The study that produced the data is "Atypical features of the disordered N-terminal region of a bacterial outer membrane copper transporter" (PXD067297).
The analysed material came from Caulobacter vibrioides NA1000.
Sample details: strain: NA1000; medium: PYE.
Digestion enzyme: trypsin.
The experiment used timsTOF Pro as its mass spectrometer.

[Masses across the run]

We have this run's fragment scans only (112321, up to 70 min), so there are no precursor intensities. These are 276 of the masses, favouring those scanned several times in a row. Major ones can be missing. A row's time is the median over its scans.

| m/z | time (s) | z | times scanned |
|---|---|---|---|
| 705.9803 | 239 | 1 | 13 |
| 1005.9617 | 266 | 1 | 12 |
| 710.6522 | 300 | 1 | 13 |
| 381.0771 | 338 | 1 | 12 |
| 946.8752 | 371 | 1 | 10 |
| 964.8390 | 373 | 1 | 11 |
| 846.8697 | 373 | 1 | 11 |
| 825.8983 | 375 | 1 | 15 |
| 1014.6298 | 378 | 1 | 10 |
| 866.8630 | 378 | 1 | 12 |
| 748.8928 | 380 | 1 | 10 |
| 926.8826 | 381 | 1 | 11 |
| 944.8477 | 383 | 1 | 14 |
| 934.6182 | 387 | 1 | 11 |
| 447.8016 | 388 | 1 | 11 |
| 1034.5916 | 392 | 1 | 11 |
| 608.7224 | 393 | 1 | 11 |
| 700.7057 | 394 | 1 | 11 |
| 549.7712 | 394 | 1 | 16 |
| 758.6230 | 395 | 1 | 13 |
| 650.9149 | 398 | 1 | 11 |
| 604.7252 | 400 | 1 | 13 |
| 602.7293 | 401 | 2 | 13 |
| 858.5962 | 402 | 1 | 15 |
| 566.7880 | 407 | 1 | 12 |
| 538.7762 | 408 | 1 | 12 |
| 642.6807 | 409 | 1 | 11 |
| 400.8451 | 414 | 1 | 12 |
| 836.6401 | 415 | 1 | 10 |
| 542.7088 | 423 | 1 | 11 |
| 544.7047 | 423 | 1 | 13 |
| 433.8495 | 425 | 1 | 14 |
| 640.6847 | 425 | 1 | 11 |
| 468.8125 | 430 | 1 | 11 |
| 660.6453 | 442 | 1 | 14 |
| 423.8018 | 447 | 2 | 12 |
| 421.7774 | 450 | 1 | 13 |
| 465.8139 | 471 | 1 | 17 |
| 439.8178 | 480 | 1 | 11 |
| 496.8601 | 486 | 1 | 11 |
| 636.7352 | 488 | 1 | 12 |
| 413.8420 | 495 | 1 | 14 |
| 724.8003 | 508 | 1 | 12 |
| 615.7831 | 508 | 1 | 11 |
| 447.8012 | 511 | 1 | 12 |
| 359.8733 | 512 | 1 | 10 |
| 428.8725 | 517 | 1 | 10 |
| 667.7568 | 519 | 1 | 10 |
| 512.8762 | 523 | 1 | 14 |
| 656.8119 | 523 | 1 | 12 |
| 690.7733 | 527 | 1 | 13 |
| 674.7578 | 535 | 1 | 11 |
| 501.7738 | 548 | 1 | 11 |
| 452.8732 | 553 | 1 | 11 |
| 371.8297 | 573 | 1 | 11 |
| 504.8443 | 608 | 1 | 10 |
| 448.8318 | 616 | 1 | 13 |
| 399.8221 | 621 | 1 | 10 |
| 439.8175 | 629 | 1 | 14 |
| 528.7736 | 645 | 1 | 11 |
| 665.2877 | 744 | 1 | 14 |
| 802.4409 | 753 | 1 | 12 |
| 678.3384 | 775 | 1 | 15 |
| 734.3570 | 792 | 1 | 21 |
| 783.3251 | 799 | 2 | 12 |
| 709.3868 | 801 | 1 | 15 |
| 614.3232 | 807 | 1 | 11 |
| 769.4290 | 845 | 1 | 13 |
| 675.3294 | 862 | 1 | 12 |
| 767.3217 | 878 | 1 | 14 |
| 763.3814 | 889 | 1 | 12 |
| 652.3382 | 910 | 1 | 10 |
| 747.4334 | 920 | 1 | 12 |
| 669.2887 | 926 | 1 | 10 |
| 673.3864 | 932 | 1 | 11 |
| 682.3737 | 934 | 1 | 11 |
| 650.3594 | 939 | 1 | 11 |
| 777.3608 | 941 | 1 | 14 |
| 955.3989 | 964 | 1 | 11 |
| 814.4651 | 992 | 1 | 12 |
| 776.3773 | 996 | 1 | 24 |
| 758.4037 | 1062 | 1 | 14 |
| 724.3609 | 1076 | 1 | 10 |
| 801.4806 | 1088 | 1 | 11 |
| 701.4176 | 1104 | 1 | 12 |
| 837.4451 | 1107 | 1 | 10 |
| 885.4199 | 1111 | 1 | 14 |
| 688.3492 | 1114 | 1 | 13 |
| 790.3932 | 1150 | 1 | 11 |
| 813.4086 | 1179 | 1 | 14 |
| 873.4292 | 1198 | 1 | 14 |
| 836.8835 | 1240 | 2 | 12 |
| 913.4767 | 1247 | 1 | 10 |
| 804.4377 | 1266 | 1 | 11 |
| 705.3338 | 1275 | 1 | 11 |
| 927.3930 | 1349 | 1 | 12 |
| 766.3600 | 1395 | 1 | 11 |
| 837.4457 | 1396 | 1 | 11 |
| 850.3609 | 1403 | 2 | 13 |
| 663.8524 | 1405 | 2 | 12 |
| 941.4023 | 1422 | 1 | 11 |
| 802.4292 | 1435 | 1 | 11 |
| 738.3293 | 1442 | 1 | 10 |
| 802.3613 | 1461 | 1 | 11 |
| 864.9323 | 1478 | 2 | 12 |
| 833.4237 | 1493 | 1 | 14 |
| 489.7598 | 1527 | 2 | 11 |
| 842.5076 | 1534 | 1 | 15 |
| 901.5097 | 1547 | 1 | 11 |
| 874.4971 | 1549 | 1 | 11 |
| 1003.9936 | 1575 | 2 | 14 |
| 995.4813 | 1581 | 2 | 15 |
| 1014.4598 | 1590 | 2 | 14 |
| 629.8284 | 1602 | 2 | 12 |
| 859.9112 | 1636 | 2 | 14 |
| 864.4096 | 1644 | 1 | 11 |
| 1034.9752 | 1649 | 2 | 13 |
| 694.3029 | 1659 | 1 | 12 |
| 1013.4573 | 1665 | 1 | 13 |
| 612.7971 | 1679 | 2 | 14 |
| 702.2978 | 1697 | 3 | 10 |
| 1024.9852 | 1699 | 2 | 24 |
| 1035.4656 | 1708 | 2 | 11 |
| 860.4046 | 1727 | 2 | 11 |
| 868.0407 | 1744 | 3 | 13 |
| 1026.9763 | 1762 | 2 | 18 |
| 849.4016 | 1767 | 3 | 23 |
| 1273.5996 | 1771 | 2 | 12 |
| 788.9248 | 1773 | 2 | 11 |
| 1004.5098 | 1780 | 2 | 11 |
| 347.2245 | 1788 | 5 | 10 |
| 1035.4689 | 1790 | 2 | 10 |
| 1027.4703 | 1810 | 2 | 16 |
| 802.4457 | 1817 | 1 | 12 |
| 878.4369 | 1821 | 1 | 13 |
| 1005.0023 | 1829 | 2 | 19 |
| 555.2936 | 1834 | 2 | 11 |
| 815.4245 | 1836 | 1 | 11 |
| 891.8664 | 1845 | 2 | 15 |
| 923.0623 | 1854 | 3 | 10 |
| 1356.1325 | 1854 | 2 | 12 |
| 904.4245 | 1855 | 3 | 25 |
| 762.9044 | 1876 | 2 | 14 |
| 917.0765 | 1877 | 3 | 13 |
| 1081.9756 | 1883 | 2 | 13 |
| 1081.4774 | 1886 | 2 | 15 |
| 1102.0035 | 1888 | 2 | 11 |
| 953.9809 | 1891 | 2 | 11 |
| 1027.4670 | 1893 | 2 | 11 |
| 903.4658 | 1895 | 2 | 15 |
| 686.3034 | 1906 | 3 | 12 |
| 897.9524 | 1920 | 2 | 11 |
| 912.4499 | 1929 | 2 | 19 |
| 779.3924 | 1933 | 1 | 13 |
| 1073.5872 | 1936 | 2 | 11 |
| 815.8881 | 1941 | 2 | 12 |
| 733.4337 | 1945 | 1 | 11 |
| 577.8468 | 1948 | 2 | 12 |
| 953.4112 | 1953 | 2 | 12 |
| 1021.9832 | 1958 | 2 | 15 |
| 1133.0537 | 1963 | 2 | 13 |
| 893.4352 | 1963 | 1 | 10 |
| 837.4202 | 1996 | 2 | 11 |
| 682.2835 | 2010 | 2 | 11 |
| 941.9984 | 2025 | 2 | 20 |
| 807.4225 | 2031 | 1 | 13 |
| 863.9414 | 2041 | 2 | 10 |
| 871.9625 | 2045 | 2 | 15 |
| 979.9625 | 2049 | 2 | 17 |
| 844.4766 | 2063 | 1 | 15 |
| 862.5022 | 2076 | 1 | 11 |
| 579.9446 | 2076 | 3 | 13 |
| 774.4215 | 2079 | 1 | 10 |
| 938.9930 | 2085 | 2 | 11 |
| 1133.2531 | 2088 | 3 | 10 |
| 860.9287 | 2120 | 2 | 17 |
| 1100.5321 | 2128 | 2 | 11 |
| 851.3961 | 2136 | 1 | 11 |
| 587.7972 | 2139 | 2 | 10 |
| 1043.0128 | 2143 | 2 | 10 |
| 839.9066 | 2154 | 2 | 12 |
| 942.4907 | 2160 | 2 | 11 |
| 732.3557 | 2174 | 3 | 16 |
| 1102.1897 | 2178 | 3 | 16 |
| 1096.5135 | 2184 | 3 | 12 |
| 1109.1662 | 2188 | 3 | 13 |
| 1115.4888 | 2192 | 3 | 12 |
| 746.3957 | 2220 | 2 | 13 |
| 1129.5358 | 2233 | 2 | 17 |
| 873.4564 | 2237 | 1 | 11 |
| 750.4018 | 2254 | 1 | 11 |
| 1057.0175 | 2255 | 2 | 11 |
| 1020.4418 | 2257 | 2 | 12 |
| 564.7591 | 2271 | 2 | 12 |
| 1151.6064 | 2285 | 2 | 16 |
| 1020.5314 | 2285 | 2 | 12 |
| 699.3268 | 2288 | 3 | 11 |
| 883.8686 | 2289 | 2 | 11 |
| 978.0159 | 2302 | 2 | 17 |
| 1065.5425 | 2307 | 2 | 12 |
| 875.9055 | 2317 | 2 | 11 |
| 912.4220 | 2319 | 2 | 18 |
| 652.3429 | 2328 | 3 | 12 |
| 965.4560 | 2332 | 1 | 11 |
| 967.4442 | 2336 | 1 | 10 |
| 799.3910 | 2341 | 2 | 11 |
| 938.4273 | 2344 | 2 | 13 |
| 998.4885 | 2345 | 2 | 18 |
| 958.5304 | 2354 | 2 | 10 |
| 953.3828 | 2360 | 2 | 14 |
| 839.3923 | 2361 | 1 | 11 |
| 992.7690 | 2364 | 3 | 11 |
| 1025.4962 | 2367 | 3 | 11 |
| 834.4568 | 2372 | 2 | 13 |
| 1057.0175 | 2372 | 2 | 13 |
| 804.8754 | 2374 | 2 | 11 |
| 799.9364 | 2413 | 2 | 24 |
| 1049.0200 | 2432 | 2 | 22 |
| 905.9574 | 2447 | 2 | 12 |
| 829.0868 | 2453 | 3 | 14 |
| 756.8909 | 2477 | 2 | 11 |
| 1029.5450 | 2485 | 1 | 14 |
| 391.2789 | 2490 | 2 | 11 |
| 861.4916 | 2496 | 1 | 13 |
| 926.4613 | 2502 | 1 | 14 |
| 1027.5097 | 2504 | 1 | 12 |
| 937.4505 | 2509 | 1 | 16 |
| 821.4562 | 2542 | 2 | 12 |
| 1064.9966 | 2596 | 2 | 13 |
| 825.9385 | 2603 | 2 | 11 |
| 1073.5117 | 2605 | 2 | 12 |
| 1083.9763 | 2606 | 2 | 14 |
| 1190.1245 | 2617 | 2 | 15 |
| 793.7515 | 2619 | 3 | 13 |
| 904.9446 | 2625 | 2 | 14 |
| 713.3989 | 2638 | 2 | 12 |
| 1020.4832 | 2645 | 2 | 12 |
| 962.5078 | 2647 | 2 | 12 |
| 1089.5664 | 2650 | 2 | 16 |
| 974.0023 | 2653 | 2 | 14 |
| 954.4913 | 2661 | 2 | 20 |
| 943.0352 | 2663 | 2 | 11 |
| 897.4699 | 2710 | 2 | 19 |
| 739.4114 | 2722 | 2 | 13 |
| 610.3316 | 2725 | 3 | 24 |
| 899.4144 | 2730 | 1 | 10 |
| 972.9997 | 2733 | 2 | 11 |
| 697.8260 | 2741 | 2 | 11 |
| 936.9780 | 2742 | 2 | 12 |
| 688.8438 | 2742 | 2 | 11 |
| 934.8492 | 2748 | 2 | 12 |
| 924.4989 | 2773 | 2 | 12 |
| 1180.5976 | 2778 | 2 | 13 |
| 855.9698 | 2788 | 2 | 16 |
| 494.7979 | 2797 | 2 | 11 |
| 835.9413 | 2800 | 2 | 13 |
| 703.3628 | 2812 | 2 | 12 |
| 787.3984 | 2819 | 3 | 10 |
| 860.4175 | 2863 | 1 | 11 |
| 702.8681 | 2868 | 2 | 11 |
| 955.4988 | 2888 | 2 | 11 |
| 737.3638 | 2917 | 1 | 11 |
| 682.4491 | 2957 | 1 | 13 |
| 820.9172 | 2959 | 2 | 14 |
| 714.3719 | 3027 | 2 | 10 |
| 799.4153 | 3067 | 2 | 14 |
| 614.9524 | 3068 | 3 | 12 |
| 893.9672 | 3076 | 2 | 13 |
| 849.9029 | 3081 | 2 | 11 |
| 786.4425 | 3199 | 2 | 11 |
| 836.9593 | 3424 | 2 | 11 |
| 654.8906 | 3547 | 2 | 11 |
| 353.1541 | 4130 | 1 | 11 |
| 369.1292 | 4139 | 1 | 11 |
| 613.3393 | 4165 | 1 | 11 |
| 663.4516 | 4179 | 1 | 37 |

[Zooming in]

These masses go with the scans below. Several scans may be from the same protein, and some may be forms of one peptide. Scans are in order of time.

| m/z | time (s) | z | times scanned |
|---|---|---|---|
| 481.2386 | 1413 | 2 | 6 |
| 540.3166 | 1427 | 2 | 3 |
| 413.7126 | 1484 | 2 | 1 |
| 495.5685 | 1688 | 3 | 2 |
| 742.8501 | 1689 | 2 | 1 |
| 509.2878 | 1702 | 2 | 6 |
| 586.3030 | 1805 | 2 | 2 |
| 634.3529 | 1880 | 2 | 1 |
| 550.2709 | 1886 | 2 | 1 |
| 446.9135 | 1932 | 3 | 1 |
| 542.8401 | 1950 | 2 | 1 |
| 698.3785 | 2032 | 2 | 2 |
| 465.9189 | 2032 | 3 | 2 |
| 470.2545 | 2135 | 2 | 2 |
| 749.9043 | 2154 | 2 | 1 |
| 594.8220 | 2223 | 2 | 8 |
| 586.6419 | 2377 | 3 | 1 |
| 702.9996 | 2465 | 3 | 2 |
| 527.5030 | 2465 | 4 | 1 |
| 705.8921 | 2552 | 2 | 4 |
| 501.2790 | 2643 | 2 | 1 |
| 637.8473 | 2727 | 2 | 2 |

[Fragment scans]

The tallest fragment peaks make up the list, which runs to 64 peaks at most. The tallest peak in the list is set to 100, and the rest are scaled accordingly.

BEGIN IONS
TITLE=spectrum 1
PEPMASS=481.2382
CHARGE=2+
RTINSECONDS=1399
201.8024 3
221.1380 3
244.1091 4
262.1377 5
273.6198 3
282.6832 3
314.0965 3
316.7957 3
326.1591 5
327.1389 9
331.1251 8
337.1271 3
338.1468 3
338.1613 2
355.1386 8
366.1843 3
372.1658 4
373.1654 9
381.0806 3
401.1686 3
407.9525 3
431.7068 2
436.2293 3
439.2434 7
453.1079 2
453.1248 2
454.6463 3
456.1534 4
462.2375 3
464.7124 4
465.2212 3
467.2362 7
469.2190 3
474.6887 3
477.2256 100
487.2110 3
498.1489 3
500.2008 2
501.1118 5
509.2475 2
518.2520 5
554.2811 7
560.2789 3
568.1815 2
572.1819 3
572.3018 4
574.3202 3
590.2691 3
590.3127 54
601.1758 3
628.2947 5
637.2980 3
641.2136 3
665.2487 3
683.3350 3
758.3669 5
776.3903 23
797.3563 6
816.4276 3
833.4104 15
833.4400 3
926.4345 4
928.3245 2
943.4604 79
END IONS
Matched peaks: 244.1091 (int. GW) | 262.1377 (y2) | 331.1251 (int. SQD) | 355.1386 (b3-NH3) | 372.1658 (b3) | 373.1654 (y3-NH3) | 467.2362 (b4-H2O) | 477.2256 (y4) | 572.3018 (y5-H2O) | 590.3127 (y5) | 758.3669 (y6-H2O) | 776.3903 (y6) | 797.3563 (b7-H2O) | 833.4104 (y7)
Best hit: QGWLSQDK (very high)

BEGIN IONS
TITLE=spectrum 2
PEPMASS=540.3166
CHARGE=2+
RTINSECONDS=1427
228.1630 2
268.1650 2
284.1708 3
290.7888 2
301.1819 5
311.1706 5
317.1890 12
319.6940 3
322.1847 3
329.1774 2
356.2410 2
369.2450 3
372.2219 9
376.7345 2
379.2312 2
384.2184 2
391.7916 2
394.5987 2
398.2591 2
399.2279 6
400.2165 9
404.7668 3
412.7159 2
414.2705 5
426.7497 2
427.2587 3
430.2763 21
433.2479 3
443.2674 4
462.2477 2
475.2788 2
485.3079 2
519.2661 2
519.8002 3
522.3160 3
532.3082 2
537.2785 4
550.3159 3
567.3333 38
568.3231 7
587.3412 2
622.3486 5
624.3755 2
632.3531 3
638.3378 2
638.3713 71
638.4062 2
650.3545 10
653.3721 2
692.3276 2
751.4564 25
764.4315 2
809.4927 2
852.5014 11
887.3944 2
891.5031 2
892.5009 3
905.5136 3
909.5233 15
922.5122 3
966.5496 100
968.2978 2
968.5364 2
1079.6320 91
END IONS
Matched peaks: 284.1708 (y5^2) | 311.1706 (b4-H2O) | 317.1890 (y3) | 319.6940 (y6^2) | 322.1847 (int. LAH) | 329.1774 (b4) | 426.7497 (y8^2) | 430.2763 (y4) | 550.3159 (y5-NH3) | 567.3333 (y5) | 632.3531 (b7-H2O) | 638.3713 (y6) | 650.3545 (b7) | 751.4564 (y7) | 852.5014 (y8) | 891.5031 (y9-H2O) | 892.5009 (y9-NH3) | 905.5136 (b10) | 909.5233 (y9) | 966.5496 (y10) | 1079.6320 (p)
Best hit: IGGTLAHIAAR (very high)

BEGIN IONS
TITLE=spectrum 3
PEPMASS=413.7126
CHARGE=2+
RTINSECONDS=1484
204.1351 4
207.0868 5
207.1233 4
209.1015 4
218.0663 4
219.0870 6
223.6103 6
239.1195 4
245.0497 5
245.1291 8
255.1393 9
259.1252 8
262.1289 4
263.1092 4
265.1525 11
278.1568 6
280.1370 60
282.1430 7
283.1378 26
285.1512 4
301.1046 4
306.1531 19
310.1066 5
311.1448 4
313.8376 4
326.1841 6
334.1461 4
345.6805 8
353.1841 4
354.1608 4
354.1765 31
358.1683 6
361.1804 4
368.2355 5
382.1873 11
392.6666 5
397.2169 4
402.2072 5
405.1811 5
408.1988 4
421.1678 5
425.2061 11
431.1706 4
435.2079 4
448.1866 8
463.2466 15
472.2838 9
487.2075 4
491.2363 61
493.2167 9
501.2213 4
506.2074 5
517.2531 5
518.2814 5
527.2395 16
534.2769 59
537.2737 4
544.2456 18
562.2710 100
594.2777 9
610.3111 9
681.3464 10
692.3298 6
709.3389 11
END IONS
Matched peaks: 209.1015 (b2) | 262.1289 (b3-H2O) | 265.1525 (y2) | 280.1370 (b3) | 283.1378 (int. APN) | 306.1531 (int. HAP) | 354.1765 (int. APNA) | 491.2363 (b5) | 534.2769 (a6) | 562.2710 (b6) | 681.3464 (a7) | 709.3389 (b7)
Best hit: AHAPNAFV (high)

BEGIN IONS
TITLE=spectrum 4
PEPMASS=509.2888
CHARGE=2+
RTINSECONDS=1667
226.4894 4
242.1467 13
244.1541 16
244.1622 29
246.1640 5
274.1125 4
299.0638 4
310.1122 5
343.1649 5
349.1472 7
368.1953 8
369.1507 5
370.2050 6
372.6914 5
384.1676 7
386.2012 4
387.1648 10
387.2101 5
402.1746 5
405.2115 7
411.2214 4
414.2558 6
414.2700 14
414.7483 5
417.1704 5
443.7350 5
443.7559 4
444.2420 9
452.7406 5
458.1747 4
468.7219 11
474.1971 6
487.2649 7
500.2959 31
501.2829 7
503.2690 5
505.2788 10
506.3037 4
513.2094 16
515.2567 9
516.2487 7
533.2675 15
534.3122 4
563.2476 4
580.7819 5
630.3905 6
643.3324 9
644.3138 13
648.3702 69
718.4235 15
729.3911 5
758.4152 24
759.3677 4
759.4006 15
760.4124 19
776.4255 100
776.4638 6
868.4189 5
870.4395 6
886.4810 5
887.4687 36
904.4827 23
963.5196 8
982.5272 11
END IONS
Matched peaks: 242.1467 (b2) | 244.1622 (y2) | 370.2050 (b3) | 405.2115 (int. FSGL) | 414.2700 (y4) | 443.7350 (y8-H2O^2) | 444.2420 (y8-NH3^2) | 452.7406 (y8^2) | 643.3324 (b6-H2O) | 644.3138 (b6-NH3) | 648.3702 (y6) | 758.4152 (y7-H2O) | 759.4006 (y7-NH3) | 776.4255 (y7) | 886.4810 (y8-H2O) | 887.4687 (y8-NH3) | 904.4827 (y8)
Best hit: LQQFSGLPK (very high)

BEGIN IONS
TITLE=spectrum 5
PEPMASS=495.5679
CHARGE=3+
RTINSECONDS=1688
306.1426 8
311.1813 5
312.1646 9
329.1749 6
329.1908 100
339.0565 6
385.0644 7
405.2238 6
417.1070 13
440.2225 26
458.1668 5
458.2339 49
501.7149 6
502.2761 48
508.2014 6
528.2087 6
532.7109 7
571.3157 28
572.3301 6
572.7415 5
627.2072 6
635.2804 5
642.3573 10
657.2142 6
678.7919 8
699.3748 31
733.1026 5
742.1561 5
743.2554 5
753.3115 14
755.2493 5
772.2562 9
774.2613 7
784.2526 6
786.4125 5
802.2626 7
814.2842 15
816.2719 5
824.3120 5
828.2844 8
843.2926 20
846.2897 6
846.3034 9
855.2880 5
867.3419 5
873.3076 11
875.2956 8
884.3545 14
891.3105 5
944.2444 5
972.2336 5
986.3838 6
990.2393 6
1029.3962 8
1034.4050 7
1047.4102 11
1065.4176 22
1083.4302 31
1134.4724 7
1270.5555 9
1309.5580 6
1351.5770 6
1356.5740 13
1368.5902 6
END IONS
Matched peaks: 405.2238 (y3) | 501.7149 (y9-NH3^2) | 502.2761 (y4) | 753.3115 (b8) | 884.3545 (b9) | 1270.5555 (y12)
Best hit: TLGGHGDDMVPMVR (moderate)

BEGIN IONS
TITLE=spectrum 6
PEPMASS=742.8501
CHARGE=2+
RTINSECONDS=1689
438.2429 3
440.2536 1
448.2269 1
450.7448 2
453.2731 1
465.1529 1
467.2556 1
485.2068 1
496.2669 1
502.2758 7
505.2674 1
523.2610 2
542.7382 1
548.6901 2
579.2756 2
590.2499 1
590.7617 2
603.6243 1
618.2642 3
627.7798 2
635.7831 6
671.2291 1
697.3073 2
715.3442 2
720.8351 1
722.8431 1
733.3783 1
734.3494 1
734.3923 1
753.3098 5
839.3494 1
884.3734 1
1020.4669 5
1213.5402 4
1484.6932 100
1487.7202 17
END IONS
Matched peaks: 448.2269 (b5-H2O) | 502.2758 (y4) | 523.2610 (b6) | 635.7831 (y12^2) | 734.3494 (p-NH3^2) | 753.3098 (b8) | 1213.5402 (y11) | 1484.6932 (p)
Best hit: TLGGHGDDMVPMVR (high)

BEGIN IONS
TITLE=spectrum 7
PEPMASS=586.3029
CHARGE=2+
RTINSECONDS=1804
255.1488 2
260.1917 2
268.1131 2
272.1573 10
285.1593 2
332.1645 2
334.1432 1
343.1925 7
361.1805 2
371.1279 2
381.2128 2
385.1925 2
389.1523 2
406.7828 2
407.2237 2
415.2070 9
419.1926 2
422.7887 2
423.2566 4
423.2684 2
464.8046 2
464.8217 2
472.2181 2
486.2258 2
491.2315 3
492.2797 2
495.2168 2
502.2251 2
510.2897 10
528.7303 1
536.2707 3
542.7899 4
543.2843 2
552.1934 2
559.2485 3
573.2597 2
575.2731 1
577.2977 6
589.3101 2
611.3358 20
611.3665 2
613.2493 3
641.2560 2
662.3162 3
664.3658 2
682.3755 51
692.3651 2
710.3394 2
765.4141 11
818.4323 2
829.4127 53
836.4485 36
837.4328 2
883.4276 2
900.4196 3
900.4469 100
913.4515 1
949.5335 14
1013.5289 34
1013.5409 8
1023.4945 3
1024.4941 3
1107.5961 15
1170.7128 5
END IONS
Matched peaks: 260.1917 (y2) | 272.1573 (b3) | 332.1645 (int. IAM(+15.99)) | 343.1925 (b4) | 415.2070 (y7^2) | 423.2566 (y3) | 472.2181 (b5-H2O) | 492.2797 (y4-H2O) | 510.2897 (y4) | 542.7899 (y10^2) | 577.2977 (p-H2O^2) | 611.3358 (y5) | 662.3162 (b7) | 664.3658 (y6-H2O) | 682.3755 (y6) | 765.4141 (y7-CH4SO) | 829.4127 (y7) | 836.4485 (y8-CH4SO) | 883.4276 (y8-NH3) | 900.4469 (y8) | 949.5335 (y9-CH4SO) | 1013.5289 (y9)
Best hit: SAIAM(+15.99)ATSYLK (very high)

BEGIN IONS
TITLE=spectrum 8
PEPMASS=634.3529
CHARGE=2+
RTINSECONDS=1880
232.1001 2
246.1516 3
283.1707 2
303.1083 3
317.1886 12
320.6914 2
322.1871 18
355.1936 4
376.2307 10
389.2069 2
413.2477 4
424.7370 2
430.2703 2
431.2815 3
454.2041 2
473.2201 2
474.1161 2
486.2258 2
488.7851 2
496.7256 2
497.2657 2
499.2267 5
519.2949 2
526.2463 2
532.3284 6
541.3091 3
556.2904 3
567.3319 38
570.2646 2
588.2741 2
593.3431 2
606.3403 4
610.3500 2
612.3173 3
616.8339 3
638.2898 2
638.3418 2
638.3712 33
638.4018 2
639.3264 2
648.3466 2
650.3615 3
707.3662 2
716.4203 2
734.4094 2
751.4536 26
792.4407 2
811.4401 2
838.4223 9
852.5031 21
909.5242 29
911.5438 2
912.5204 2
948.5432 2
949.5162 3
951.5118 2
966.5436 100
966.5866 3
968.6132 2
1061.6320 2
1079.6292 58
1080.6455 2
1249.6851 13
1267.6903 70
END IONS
Relative to scan 2, the neutral mass is about 188.07 Da heavier. Shared peaks include that scan's y3, y4, y5, y6, y7, y8, y9 and y10. Shifted by that mass: that scan's b7 to 838.4223 (b9 here).
Matched peaks: 246.1516 (y2) | 317.1886 (y3) | 322.1871 (int. LAH) | 376.2307 (y7^2) | 413.2477 (y4-NH3) | 430.2703 (y4) | 499.2267 (b6-H2O) | 567.3319 (y5) | 612.3173 (b7-H2O) | 638.3712 (y6) | 751.4536 (y7) | 838.4223 (b9) | 852.5031 (y8) | 909.5242 (y9) | 948.5432 (y10-H2O) | 949.5162 (y10-NH3) | 951.5118 (b10) | 966.5436 (y10) | 1079.6292 (y11) | 1267.6903 (p)
Best hit: GMIGGTLAHIAAR (very high)

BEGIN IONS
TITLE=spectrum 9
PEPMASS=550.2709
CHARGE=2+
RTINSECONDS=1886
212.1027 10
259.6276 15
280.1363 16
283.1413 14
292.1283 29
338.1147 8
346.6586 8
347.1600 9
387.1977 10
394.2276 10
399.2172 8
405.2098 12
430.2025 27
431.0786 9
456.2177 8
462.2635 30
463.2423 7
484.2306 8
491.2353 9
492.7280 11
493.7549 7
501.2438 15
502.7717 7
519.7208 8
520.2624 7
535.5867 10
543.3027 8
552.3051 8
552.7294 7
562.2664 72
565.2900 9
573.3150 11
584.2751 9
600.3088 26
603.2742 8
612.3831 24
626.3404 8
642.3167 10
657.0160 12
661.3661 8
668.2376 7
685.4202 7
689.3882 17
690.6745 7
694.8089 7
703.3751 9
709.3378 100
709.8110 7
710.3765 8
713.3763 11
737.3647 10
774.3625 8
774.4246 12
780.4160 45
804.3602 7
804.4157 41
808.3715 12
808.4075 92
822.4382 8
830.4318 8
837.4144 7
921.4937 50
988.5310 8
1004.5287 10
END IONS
Against scan 3, the neutral mass is about 273.12 Da heavier. Recurring here: scan 3's b3, b5, b6 and b7.
Matched peaks: 280.1363 (b3) | 292.1283 (y2) | 346.6586 (b7-NH3^2) | 463.2423 (a5) | 491.2353 (b5) | 562.2664 (b6) | 709.3378 (b7) | 780.4160 (a8) | 808.4075 (b8) | 921.4937 (b9)
Best hit: AHAPNAFVIC(+57.02) (very high)

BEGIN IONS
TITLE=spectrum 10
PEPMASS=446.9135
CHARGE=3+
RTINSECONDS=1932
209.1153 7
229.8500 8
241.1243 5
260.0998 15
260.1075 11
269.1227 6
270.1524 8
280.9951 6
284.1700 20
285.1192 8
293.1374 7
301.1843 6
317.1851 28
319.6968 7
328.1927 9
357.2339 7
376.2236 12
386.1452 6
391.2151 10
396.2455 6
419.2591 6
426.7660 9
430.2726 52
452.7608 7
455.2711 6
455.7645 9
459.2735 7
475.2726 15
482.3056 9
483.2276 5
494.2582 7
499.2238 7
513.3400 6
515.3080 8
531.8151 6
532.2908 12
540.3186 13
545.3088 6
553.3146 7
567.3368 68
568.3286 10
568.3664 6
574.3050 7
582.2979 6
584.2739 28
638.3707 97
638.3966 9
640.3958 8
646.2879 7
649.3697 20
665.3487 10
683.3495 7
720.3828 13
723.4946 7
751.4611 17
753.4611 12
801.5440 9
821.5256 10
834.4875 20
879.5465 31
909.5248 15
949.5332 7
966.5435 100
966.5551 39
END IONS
Compared with scan 8, this peptide measures about 71.03 Da heavier. Shared peaks include scan 8's y4, y5, y6, y7, y9 and y10.
Matched peaks: 260.1075 (b3) | 284.1700 (y5^2) | 430.2726 (y4) | 455.2711 (y9^2) | 475.2726 (y10-NH3^2) | 531.8151 (y11-NH3^2) | 540.3186 (y11^2) | 567.3368 (y5) | 638.3707 (y6) | 683.3495 (b8-H2O) | 751.4611 (y7) | 834.4875 (y8-H2O) | 909.5248 (y9) | 949.5332 (y10-NH3) | 966.5435 (y10)
Best hit: AGMIGGTLAHIAAR (very high)

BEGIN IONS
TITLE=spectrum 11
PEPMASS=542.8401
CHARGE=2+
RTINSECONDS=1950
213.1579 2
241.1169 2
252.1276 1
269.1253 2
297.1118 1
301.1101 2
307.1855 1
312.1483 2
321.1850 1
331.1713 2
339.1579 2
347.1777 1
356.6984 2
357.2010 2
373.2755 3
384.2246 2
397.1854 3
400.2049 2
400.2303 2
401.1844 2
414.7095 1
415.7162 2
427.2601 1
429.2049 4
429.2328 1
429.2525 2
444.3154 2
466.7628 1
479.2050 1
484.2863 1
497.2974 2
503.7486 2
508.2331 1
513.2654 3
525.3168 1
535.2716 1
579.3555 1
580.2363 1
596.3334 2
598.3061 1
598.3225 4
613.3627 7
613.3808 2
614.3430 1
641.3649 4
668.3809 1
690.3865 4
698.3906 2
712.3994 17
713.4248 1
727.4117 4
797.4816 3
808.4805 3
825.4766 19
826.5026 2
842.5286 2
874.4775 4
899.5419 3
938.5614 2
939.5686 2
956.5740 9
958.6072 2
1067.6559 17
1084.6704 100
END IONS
Matched peaks: 301.1101 (int. GGGE) | 321.1850 (b7^2) | 356.6984 (b8^2) | 373.2755 (y3) | 429.2049 (b5) | 444.3154 (y4) | 613.3627 (a7) | 641.3649 (b7) | 712.3994 (b8) | 797.4816 (a9) | 825.4766 (b9) | 842.5286 (y8) | 899.5419 (y9) | 938.5614 (b10) | 939.5686 (y10-NH3) | 956.5740 (y10) | 1084.6704 (p)
Best hit: KGGGEIVALLK (very high)

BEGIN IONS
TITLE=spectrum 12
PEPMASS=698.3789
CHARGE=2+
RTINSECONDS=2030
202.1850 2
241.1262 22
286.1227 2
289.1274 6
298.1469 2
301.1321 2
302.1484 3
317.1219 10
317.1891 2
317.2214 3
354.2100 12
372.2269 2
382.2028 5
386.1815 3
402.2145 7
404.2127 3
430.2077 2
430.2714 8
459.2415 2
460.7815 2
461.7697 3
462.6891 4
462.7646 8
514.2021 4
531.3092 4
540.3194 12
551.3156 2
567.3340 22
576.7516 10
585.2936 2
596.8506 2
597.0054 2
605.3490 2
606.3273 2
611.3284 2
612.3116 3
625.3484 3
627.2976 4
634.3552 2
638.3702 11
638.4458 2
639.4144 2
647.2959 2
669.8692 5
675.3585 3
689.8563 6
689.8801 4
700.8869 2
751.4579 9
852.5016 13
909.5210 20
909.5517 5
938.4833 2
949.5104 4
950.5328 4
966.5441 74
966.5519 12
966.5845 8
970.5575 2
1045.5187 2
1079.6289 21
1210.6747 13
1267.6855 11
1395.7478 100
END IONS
Compared with scan 10, the neutral mass is about 57.02 Da heavier. Shared peaks include scan 10's y4, y5, y6, y7, y9, y10 and y11^2.
Matched peaks: 317.1219 (b4) | 317.1891 (y3) | 402.2145 (a5) | 430.2077 (b5) | 430.2714 (y4) | 531.3092 (y11-H2O^2) | 540.3194 (y11^2) | 567.3340 (y5) | 611.3284 (b14^2) | 625.3484 (y13-H2O^2) | 627.2976 (b8-H2O) | 634.3552 (y13^2) | 638.3702 (y6) | 669.8692 (y14^2) | 689.8563 (p-NH3^2) | 751.4579 (y7) | 852.5016 (y8) | 909.5210 (y9) | 949.5104 (y10-NH3) | 966.5441 (y10) | 1079.6289 (y11) | 1210.6747 (y12) | 1267.6855 (y13) | 1395.7478 (p)
Best hit: GAGMIGGTLAHIAAR (very high)

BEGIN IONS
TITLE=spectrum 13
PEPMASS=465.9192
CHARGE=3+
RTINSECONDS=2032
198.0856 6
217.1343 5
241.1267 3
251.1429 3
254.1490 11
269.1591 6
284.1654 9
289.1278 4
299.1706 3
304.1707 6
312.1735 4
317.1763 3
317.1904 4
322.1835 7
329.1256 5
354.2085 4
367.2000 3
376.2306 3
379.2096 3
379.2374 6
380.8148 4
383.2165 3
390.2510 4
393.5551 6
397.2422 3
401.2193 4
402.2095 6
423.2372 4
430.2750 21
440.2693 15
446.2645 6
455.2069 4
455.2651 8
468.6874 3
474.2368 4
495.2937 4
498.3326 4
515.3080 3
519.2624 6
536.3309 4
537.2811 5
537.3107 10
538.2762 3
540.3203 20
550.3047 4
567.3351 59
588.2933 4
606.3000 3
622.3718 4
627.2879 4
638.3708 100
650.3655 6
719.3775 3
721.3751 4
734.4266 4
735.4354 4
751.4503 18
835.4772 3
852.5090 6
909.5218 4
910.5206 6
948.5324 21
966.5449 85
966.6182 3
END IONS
The same neutral mass as scan 12, in a different charge state and at about the same time. Recurring here: scan 12's y4, y5, y6, y7, y8, y9, y10 and y11^2.
Matched peaks: 317.1904 (y3) | 322.1835 (int. LAH) | 376.2306 (y7^2) | 423.2372 (y13^3) | 430.2750 (y4) | 446.2645 (y9-H2O^2) | 455.2651 (y9^2) | 540.3203 (y11^2) | 550.3047 (y5-NH3) | 567.3351 (y5) | 627.2879 (b8-H2O) | 638.3708 (y6) | 734.4266 (y7-NH3) | 751.4503 (y7) | 835.4772 (y8-NH3) | 852.5090 (y8) | 909.5218 (y9) | 948.5324 (y10-H2O) | 966.5449 (y10)
Best hit: GAGMIGGTLAHIAAR (very high)

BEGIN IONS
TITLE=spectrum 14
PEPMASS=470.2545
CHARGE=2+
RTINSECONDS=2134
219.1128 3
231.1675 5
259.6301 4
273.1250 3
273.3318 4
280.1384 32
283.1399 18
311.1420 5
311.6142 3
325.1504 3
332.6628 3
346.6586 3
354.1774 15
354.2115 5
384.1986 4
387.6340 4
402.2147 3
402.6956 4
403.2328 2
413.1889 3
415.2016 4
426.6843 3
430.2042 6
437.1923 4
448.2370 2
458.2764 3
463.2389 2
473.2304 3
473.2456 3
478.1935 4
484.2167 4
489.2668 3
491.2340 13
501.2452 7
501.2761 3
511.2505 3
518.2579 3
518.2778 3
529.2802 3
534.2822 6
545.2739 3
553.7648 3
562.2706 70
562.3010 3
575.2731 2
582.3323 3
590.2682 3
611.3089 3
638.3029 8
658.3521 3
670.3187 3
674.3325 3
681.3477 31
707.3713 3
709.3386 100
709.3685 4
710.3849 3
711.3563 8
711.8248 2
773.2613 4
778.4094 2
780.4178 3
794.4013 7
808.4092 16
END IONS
Relative to scan 3, the neutral mass is about 113.08 Da heavier. The peaks in common include that scan's b3, b5, b6 and b7.
Matched peaks: 219.1128 (int. AF) | 231.1675 (y2) | 273.1250 (b6-NH3^2) | 280.1384 (b3) | 283.1399 (int. APN) | 346.6586 (b7-NH3^2) | 354.1774 (int. APNA) | 430.2042 (int. PNAF) | 463.2389 (a5) | 491.2340 (b5) | 562.2706 (b6) | 681.3477 (a7) | 709.3386 (b7) | 808.4092 (b8)
Best hit: AHAPNAFVI (high)

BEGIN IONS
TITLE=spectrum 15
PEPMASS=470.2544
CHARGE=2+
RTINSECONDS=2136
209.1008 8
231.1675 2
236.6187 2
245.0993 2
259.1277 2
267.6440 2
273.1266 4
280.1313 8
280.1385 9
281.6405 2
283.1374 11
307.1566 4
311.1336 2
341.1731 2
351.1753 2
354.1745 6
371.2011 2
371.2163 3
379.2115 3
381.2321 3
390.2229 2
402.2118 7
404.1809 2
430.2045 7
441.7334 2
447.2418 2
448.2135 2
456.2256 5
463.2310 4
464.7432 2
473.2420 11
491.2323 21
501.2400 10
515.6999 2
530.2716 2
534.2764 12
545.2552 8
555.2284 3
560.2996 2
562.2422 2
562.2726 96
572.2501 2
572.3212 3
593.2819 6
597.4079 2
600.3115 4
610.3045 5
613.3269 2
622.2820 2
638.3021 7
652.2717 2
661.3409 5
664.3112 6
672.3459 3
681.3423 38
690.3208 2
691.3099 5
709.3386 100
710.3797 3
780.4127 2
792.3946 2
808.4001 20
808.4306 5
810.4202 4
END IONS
Same precursor as scan 14 and at about the same time. The peaks in common include that scan's b3, b5, b6, b7, b8 and y2.
Matched peaks: 209.1008 (b2) | 231.1675 (y2) | 273.1266 (b6-NH3^2) | 280.1385 (b3) | 281.6405 (b6^2) | 283.1374 (int. APN) | 354.1745 (int. APNA) | 430.2045 (int. PNAF) | 491.2323 (b5) | 534.2764 (a6) | 545.2552 (b6-NH3) | 562.2726 (b6) | 681.3423 (a7) | 709.3386 (b7) | 780.4127 (a8) | 808.4001 (b8)
Best hit: AHAPNAFVI (high)

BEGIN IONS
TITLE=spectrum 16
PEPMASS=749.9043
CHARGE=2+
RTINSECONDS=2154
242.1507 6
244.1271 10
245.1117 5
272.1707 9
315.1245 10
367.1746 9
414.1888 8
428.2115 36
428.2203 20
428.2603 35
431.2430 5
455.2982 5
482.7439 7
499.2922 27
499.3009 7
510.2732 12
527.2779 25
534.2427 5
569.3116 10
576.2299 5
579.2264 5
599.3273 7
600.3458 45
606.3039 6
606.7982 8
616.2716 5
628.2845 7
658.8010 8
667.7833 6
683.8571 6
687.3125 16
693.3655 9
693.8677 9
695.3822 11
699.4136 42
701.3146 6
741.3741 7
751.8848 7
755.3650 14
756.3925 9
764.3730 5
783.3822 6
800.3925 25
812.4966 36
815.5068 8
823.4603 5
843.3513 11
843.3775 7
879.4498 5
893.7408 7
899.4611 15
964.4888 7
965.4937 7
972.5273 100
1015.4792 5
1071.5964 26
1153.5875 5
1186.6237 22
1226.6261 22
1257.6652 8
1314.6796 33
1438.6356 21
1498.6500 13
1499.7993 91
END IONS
Matched peaks: 242.1507 (b3) | 272.1707 (y2) | 428.2115 (b5) | 428.2603 (y4) | 499.3009 (y5) | 527.2779 (b6) | 600.3458 (y6) | 687.3125 (b7) | 693.3655 (y14^2) | 693.8677 (y14^2 M+1) | 699.4136 (y7) | 800.3925 (b8) | 812.4966 (y8) | 899.4611 (b9) | 972.5273 (y9) | 1071.5964 (y10) | 1186.6237 (y11) | 1257.6652 (y12) | 1314.6796 (y13)
Best hit: IAGADVC(+57.02)IVTAGVPR (very high)

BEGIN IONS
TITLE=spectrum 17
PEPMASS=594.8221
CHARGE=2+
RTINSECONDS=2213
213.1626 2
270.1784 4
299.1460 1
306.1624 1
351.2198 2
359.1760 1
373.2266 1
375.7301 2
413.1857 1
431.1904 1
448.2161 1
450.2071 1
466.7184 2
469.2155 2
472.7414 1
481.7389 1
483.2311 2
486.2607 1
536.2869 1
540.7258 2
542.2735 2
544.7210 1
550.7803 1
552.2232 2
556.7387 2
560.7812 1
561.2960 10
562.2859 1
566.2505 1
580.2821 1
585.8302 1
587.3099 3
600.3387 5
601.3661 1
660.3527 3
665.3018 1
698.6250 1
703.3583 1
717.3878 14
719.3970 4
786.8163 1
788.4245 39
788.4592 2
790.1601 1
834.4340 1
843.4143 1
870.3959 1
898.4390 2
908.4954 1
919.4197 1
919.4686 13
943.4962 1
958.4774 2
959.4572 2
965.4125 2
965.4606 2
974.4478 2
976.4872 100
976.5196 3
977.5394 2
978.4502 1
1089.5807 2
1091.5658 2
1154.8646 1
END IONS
Matched peaks: 213.1626 (b2) | 270.1784 (b3) | 359.1760 (int. MAGV) | 431.1904 (y4-NH3) | 448.2161 (y4) | 536.2869 (y11-H2O^2) | 561.2960 (y5) | 585.8302 (p-H2O^2) | 717.3878 (y7) | 788.4245 (y8) | 919.4686 (y9) | 943.4962 (b10) | 958.4774 (y10-H2O) | 959.4572 (y10-NH3) | 976.4872 (y10) | 1089.5807 (y11)
Best hit: VIGMAGVLDSAR (very high)

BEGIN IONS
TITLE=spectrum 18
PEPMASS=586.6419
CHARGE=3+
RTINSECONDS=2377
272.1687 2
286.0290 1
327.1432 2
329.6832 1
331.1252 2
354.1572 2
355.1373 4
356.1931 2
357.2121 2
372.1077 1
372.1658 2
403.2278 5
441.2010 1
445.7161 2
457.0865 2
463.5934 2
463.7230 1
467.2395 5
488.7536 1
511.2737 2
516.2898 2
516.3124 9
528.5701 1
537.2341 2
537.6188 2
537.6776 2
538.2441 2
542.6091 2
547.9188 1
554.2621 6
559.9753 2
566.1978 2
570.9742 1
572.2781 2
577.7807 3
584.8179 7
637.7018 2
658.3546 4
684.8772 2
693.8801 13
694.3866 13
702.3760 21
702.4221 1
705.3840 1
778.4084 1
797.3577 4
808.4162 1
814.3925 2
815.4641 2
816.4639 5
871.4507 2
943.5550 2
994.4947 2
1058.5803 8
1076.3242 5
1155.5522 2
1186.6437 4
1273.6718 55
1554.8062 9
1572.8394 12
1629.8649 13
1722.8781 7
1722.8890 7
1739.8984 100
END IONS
Compared with scan 1, the neutral mass is about 796.44 Da heavier. The peaks in common include scan 1's b3. Shifted by that mass: that scan's y2 to 1058.5803 (y9 here), y4 to 1273.6718 (y11 here), y6 to 1572.8394 (y13 here), y7 to 1629.8649 (y14 here).
Matched peaks: 331.1252 (int. SQD) | 354.1572 (b3-H2O) | 355.1373 (b3-NH3) | 357.2121 (int. DKL) | 372.1658 (b3) | 403.2278 (y3) | 463.7230 (b8-NH3^2) | 467.2395 (b4-H2O) | 516.3124 (y4) | 572.2781 (b5) | 577.7807 (b10-NH3^2) | 584.8179 (y10-H2O^2) | 684.8772 (y12-H2O^2) | 693.8801 (y12^2) | 694.3866 (y12^2 M+1) | 702.3760 (y6) | 778.4084 (y13-NH3^2) | 797.3577 (b7-H2O) | 815.4641 (y7) | 943.5550 (y8) | 1058.5803 (y9) | 1186.6437 (y10) | 1273.6718 (y11) | 1554.8062 (y13-H2O) | 1572.8394 (y13) | 1629.8649 (y14)
Best hit: QGWLSQDKLDAIVER (very high)

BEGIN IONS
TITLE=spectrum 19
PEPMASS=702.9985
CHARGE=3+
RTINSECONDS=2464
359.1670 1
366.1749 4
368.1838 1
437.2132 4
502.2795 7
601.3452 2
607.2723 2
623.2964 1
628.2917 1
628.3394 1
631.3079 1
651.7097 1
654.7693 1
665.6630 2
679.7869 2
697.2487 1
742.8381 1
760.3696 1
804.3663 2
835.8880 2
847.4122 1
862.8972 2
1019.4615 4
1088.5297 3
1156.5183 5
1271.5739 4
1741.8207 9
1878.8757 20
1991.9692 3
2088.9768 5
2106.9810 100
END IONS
Matched peaks: 366.1749 (b3) | 437.2132 (b4) | 502.2795 (y4) | 601.3452 (y5) | 607.2723 (y11^2) | 623.2964 (b5) | 742.8381 (y14^2) | 835.8880 (y15^2) | 847.4122 (y7) | 862.8972 (y16-NH3^2) | 1019.4615 (y9) | 1088.5297 (b10) | 1156.5183 (y10) | 1741.8207 (y16) | 1878.8757 (y17) | 1991.9692 (y18) | 2106.9810 (p)
Best hit: DIHAWTLGGHGDDMVPMVR (very high)

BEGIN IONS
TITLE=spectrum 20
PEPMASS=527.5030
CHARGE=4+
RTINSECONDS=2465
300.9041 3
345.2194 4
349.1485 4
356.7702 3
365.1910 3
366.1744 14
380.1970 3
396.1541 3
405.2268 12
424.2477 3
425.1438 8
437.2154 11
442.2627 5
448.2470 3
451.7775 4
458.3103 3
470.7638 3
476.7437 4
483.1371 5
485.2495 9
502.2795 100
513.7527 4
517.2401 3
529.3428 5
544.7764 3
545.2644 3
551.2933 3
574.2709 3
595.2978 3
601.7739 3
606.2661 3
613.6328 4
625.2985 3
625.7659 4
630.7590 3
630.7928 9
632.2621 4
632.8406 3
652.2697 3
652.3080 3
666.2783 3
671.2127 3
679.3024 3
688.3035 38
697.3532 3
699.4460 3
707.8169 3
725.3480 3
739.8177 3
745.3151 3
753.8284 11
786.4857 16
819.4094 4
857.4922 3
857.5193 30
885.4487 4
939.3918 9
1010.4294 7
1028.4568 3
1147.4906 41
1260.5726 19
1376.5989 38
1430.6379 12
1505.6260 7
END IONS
Same neutral mass as scan 19, in a different charge state and at about the same time. Shared peaks include scan 19's b3, b4 and y4.
Matched peaks: 365.1910 (int. LGGH) | 366.1744 (b3) | 405.2268 (y3) | 425.1438 (int. HGDD) | 437.2154 (b4) | 485.2495 (y4-NH3) | 502.2795 (y4) | 544.7764 (b10^2) | 630.7928 (b12^2) | 679.3024 (b13-H2O^2) | 688.3035 (b13^2) | 753.8284 (b14^2) | 819.4094 (b7-H2O) | 1260.5726 (b12)
Best hit: DIHAWTLGGHGDDMVPMVR (high)

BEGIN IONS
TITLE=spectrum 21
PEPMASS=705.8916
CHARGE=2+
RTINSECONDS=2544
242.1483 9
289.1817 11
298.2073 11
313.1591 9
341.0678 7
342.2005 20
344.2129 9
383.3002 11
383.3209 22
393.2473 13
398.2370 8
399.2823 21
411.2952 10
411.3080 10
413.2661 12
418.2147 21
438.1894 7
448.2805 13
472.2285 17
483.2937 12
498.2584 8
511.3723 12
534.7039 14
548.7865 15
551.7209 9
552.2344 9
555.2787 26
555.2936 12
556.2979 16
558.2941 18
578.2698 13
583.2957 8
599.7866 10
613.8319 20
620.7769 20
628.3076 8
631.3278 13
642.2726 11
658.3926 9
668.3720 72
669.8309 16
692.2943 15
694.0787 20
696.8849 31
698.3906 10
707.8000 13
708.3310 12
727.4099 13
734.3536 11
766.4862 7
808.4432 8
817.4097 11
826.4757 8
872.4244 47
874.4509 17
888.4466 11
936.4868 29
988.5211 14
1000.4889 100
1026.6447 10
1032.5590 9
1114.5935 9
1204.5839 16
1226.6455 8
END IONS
Matched peaks: 242.1483 (int. IGA) | 298.2073 (b3) | 383.3002 (a4) | 411.2952 (b4) | 472.2285 (y10^2) | 498.2584 (y5) | 555.2936 (y6) | 613.8319 (y13^2) | 668.3720 (y7) | 696.8849 (p-H2O^2) | 872.4244 (y9) | 936.4868 (y11-CH4SO) | 1000.4889 (y11) | 1226.6455 (y13)
Best hit: IALIGAGM(+15.99)IGGTLAH (very high)

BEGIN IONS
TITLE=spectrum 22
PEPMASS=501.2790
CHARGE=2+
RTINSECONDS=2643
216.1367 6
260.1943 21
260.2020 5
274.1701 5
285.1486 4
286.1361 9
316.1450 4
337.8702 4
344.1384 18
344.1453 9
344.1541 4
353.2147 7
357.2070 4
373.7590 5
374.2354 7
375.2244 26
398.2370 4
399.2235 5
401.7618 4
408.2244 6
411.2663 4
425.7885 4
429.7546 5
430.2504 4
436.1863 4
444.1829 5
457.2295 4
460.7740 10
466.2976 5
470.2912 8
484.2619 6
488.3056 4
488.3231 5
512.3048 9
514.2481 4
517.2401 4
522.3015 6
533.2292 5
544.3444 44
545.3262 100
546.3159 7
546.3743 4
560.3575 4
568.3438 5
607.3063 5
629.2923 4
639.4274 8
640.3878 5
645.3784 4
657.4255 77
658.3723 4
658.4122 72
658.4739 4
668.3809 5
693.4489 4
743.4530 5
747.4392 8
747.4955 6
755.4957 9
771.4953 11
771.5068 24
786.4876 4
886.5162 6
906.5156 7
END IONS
Matched peaks: 260.1943 (y2) | 286.1361 (int. GIN(+0.98)) | 316.1450 (a3) | 344.1453 (b3) | 375.2244 (y3) | 399.2235 (int. DLLG) | 457.2295 (b4) | 488.3056 (y4) | 514.2481 (b5) | 545.3262 (y5) | 658.4122 (y6) | 771.4953 (y7) | 886.5162 (y8)
Best hit: DDLLGIN(+0.98)LK (very high)

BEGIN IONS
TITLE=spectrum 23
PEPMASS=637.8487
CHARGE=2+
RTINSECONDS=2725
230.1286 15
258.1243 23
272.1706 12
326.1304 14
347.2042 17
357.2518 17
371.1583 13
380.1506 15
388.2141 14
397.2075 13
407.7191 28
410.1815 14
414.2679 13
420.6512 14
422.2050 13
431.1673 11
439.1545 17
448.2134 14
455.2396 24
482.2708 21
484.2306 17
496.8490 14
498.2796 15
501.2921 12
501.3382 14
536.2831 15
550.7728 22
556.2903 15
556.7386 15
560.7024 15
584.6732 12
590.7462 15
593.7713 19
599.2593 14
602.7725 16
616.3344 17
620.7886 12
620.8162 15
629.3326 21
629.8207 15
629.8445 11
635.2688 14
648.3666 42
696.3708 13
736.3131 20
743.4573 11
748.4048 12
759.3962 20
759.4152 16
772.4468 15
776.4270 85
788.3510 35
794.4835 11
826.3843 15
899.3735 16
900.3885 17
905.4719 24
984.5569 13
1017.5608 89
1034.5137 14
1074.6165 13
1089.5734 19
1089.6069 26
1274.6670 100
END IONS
Relative to scan 4, this peptide measures about 257.12 Da heavier. Shared peaks include scan 4's y4, y6 and y7. Shifted by that mass: that scan's y2 to 501.2921 (y5 here).
Matched peaks: 230.1286 (a2) | 258.1243 (b2) | 357.2518 (y3) | 414.2679 (y4) | 501.2921 (y5) | 536.2831 (y10-NH3^2) | 629.3326 (p-NH3^2) | 648.3666 (y6) | 759.3962 (y7-NH3) | 776.4270 (y7) | 1017.5608 (y9)
Best hit: WALQQFSGLPK (very high)

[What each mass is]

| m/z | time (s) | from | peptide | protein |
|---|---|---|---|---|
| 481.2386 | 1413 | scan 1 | QGWLSQDK | mdh |
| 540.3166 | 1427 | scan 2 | IGGTLAHIAAR | mdh |
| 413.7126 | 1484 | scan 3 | AHAPNAFV | mdh |
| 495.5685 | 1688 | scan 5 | TLGGHGDDMVPMVR (uncertain) | mdh, if the peptide is right |
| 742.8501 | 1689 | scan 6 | TLGGHGDDMVPMVR | mdh |
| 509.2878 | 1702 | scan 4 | LQQFSGLPK | mdh |
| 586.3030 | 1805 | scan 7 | SAIAM(+15.99)ATSYLK | mdh |
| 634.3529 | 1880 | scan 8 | GMIGGTLAHIAAR | mdh |
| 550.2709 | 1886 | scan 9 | AHAPNAFVIC(+57.02) | mdh |
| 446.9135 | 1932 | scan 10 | AGMIGGTLAHIAAR | mdh |
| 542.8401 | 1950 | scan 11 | KGGGEIVALLK | mdh |
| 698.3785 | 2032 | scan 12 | GAGMIGGTLAHIAAR | mdh |
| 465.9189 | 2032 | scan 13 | GAGMIGGTLAHIAAR | mdh |
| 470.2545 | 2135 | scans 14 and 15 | AHAPNAFVI | mdh |
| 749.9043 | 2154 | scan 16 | IAGADVC(+57.02)IVTAGVPR | mdh |
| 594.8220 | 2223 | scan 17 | VIGMAGVLDSAR | mdh |
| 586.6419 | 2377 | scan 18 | QGWLSQDKLDAIVER | mdh |
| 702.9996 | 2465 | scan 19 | DIHAWTLGGHGDDMVPMVR | mdh |
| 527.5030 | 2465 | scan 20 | DIHAWTLGGHGDDMVPMVR | mdh |
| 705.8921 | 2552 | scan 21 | IALIGAGM(+15.99)IGGTLAH | mdh |
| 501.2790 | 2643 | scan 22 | DDLLGIN(+0.98)LK | mdh |
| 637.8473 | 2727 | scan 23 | WALQQFSGLPK | mdh |

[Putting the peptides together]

- Scans 1, 2, 3, 4, 6, 7, 8, 9, 10, 11, 12, 13, 14, 15, 16, 17, 18, 19, 20, 21, 22 and 23: 19 peptides of Malate dehydrogenase (mdh, B8GVT2). These scans cover residues 6-24, 69-83, 90-98, 109-118, 128-138, 141-152, 167-185, 200-214, 217-227 and 238-248 of its 320 residues. Scan 5 may belong here too.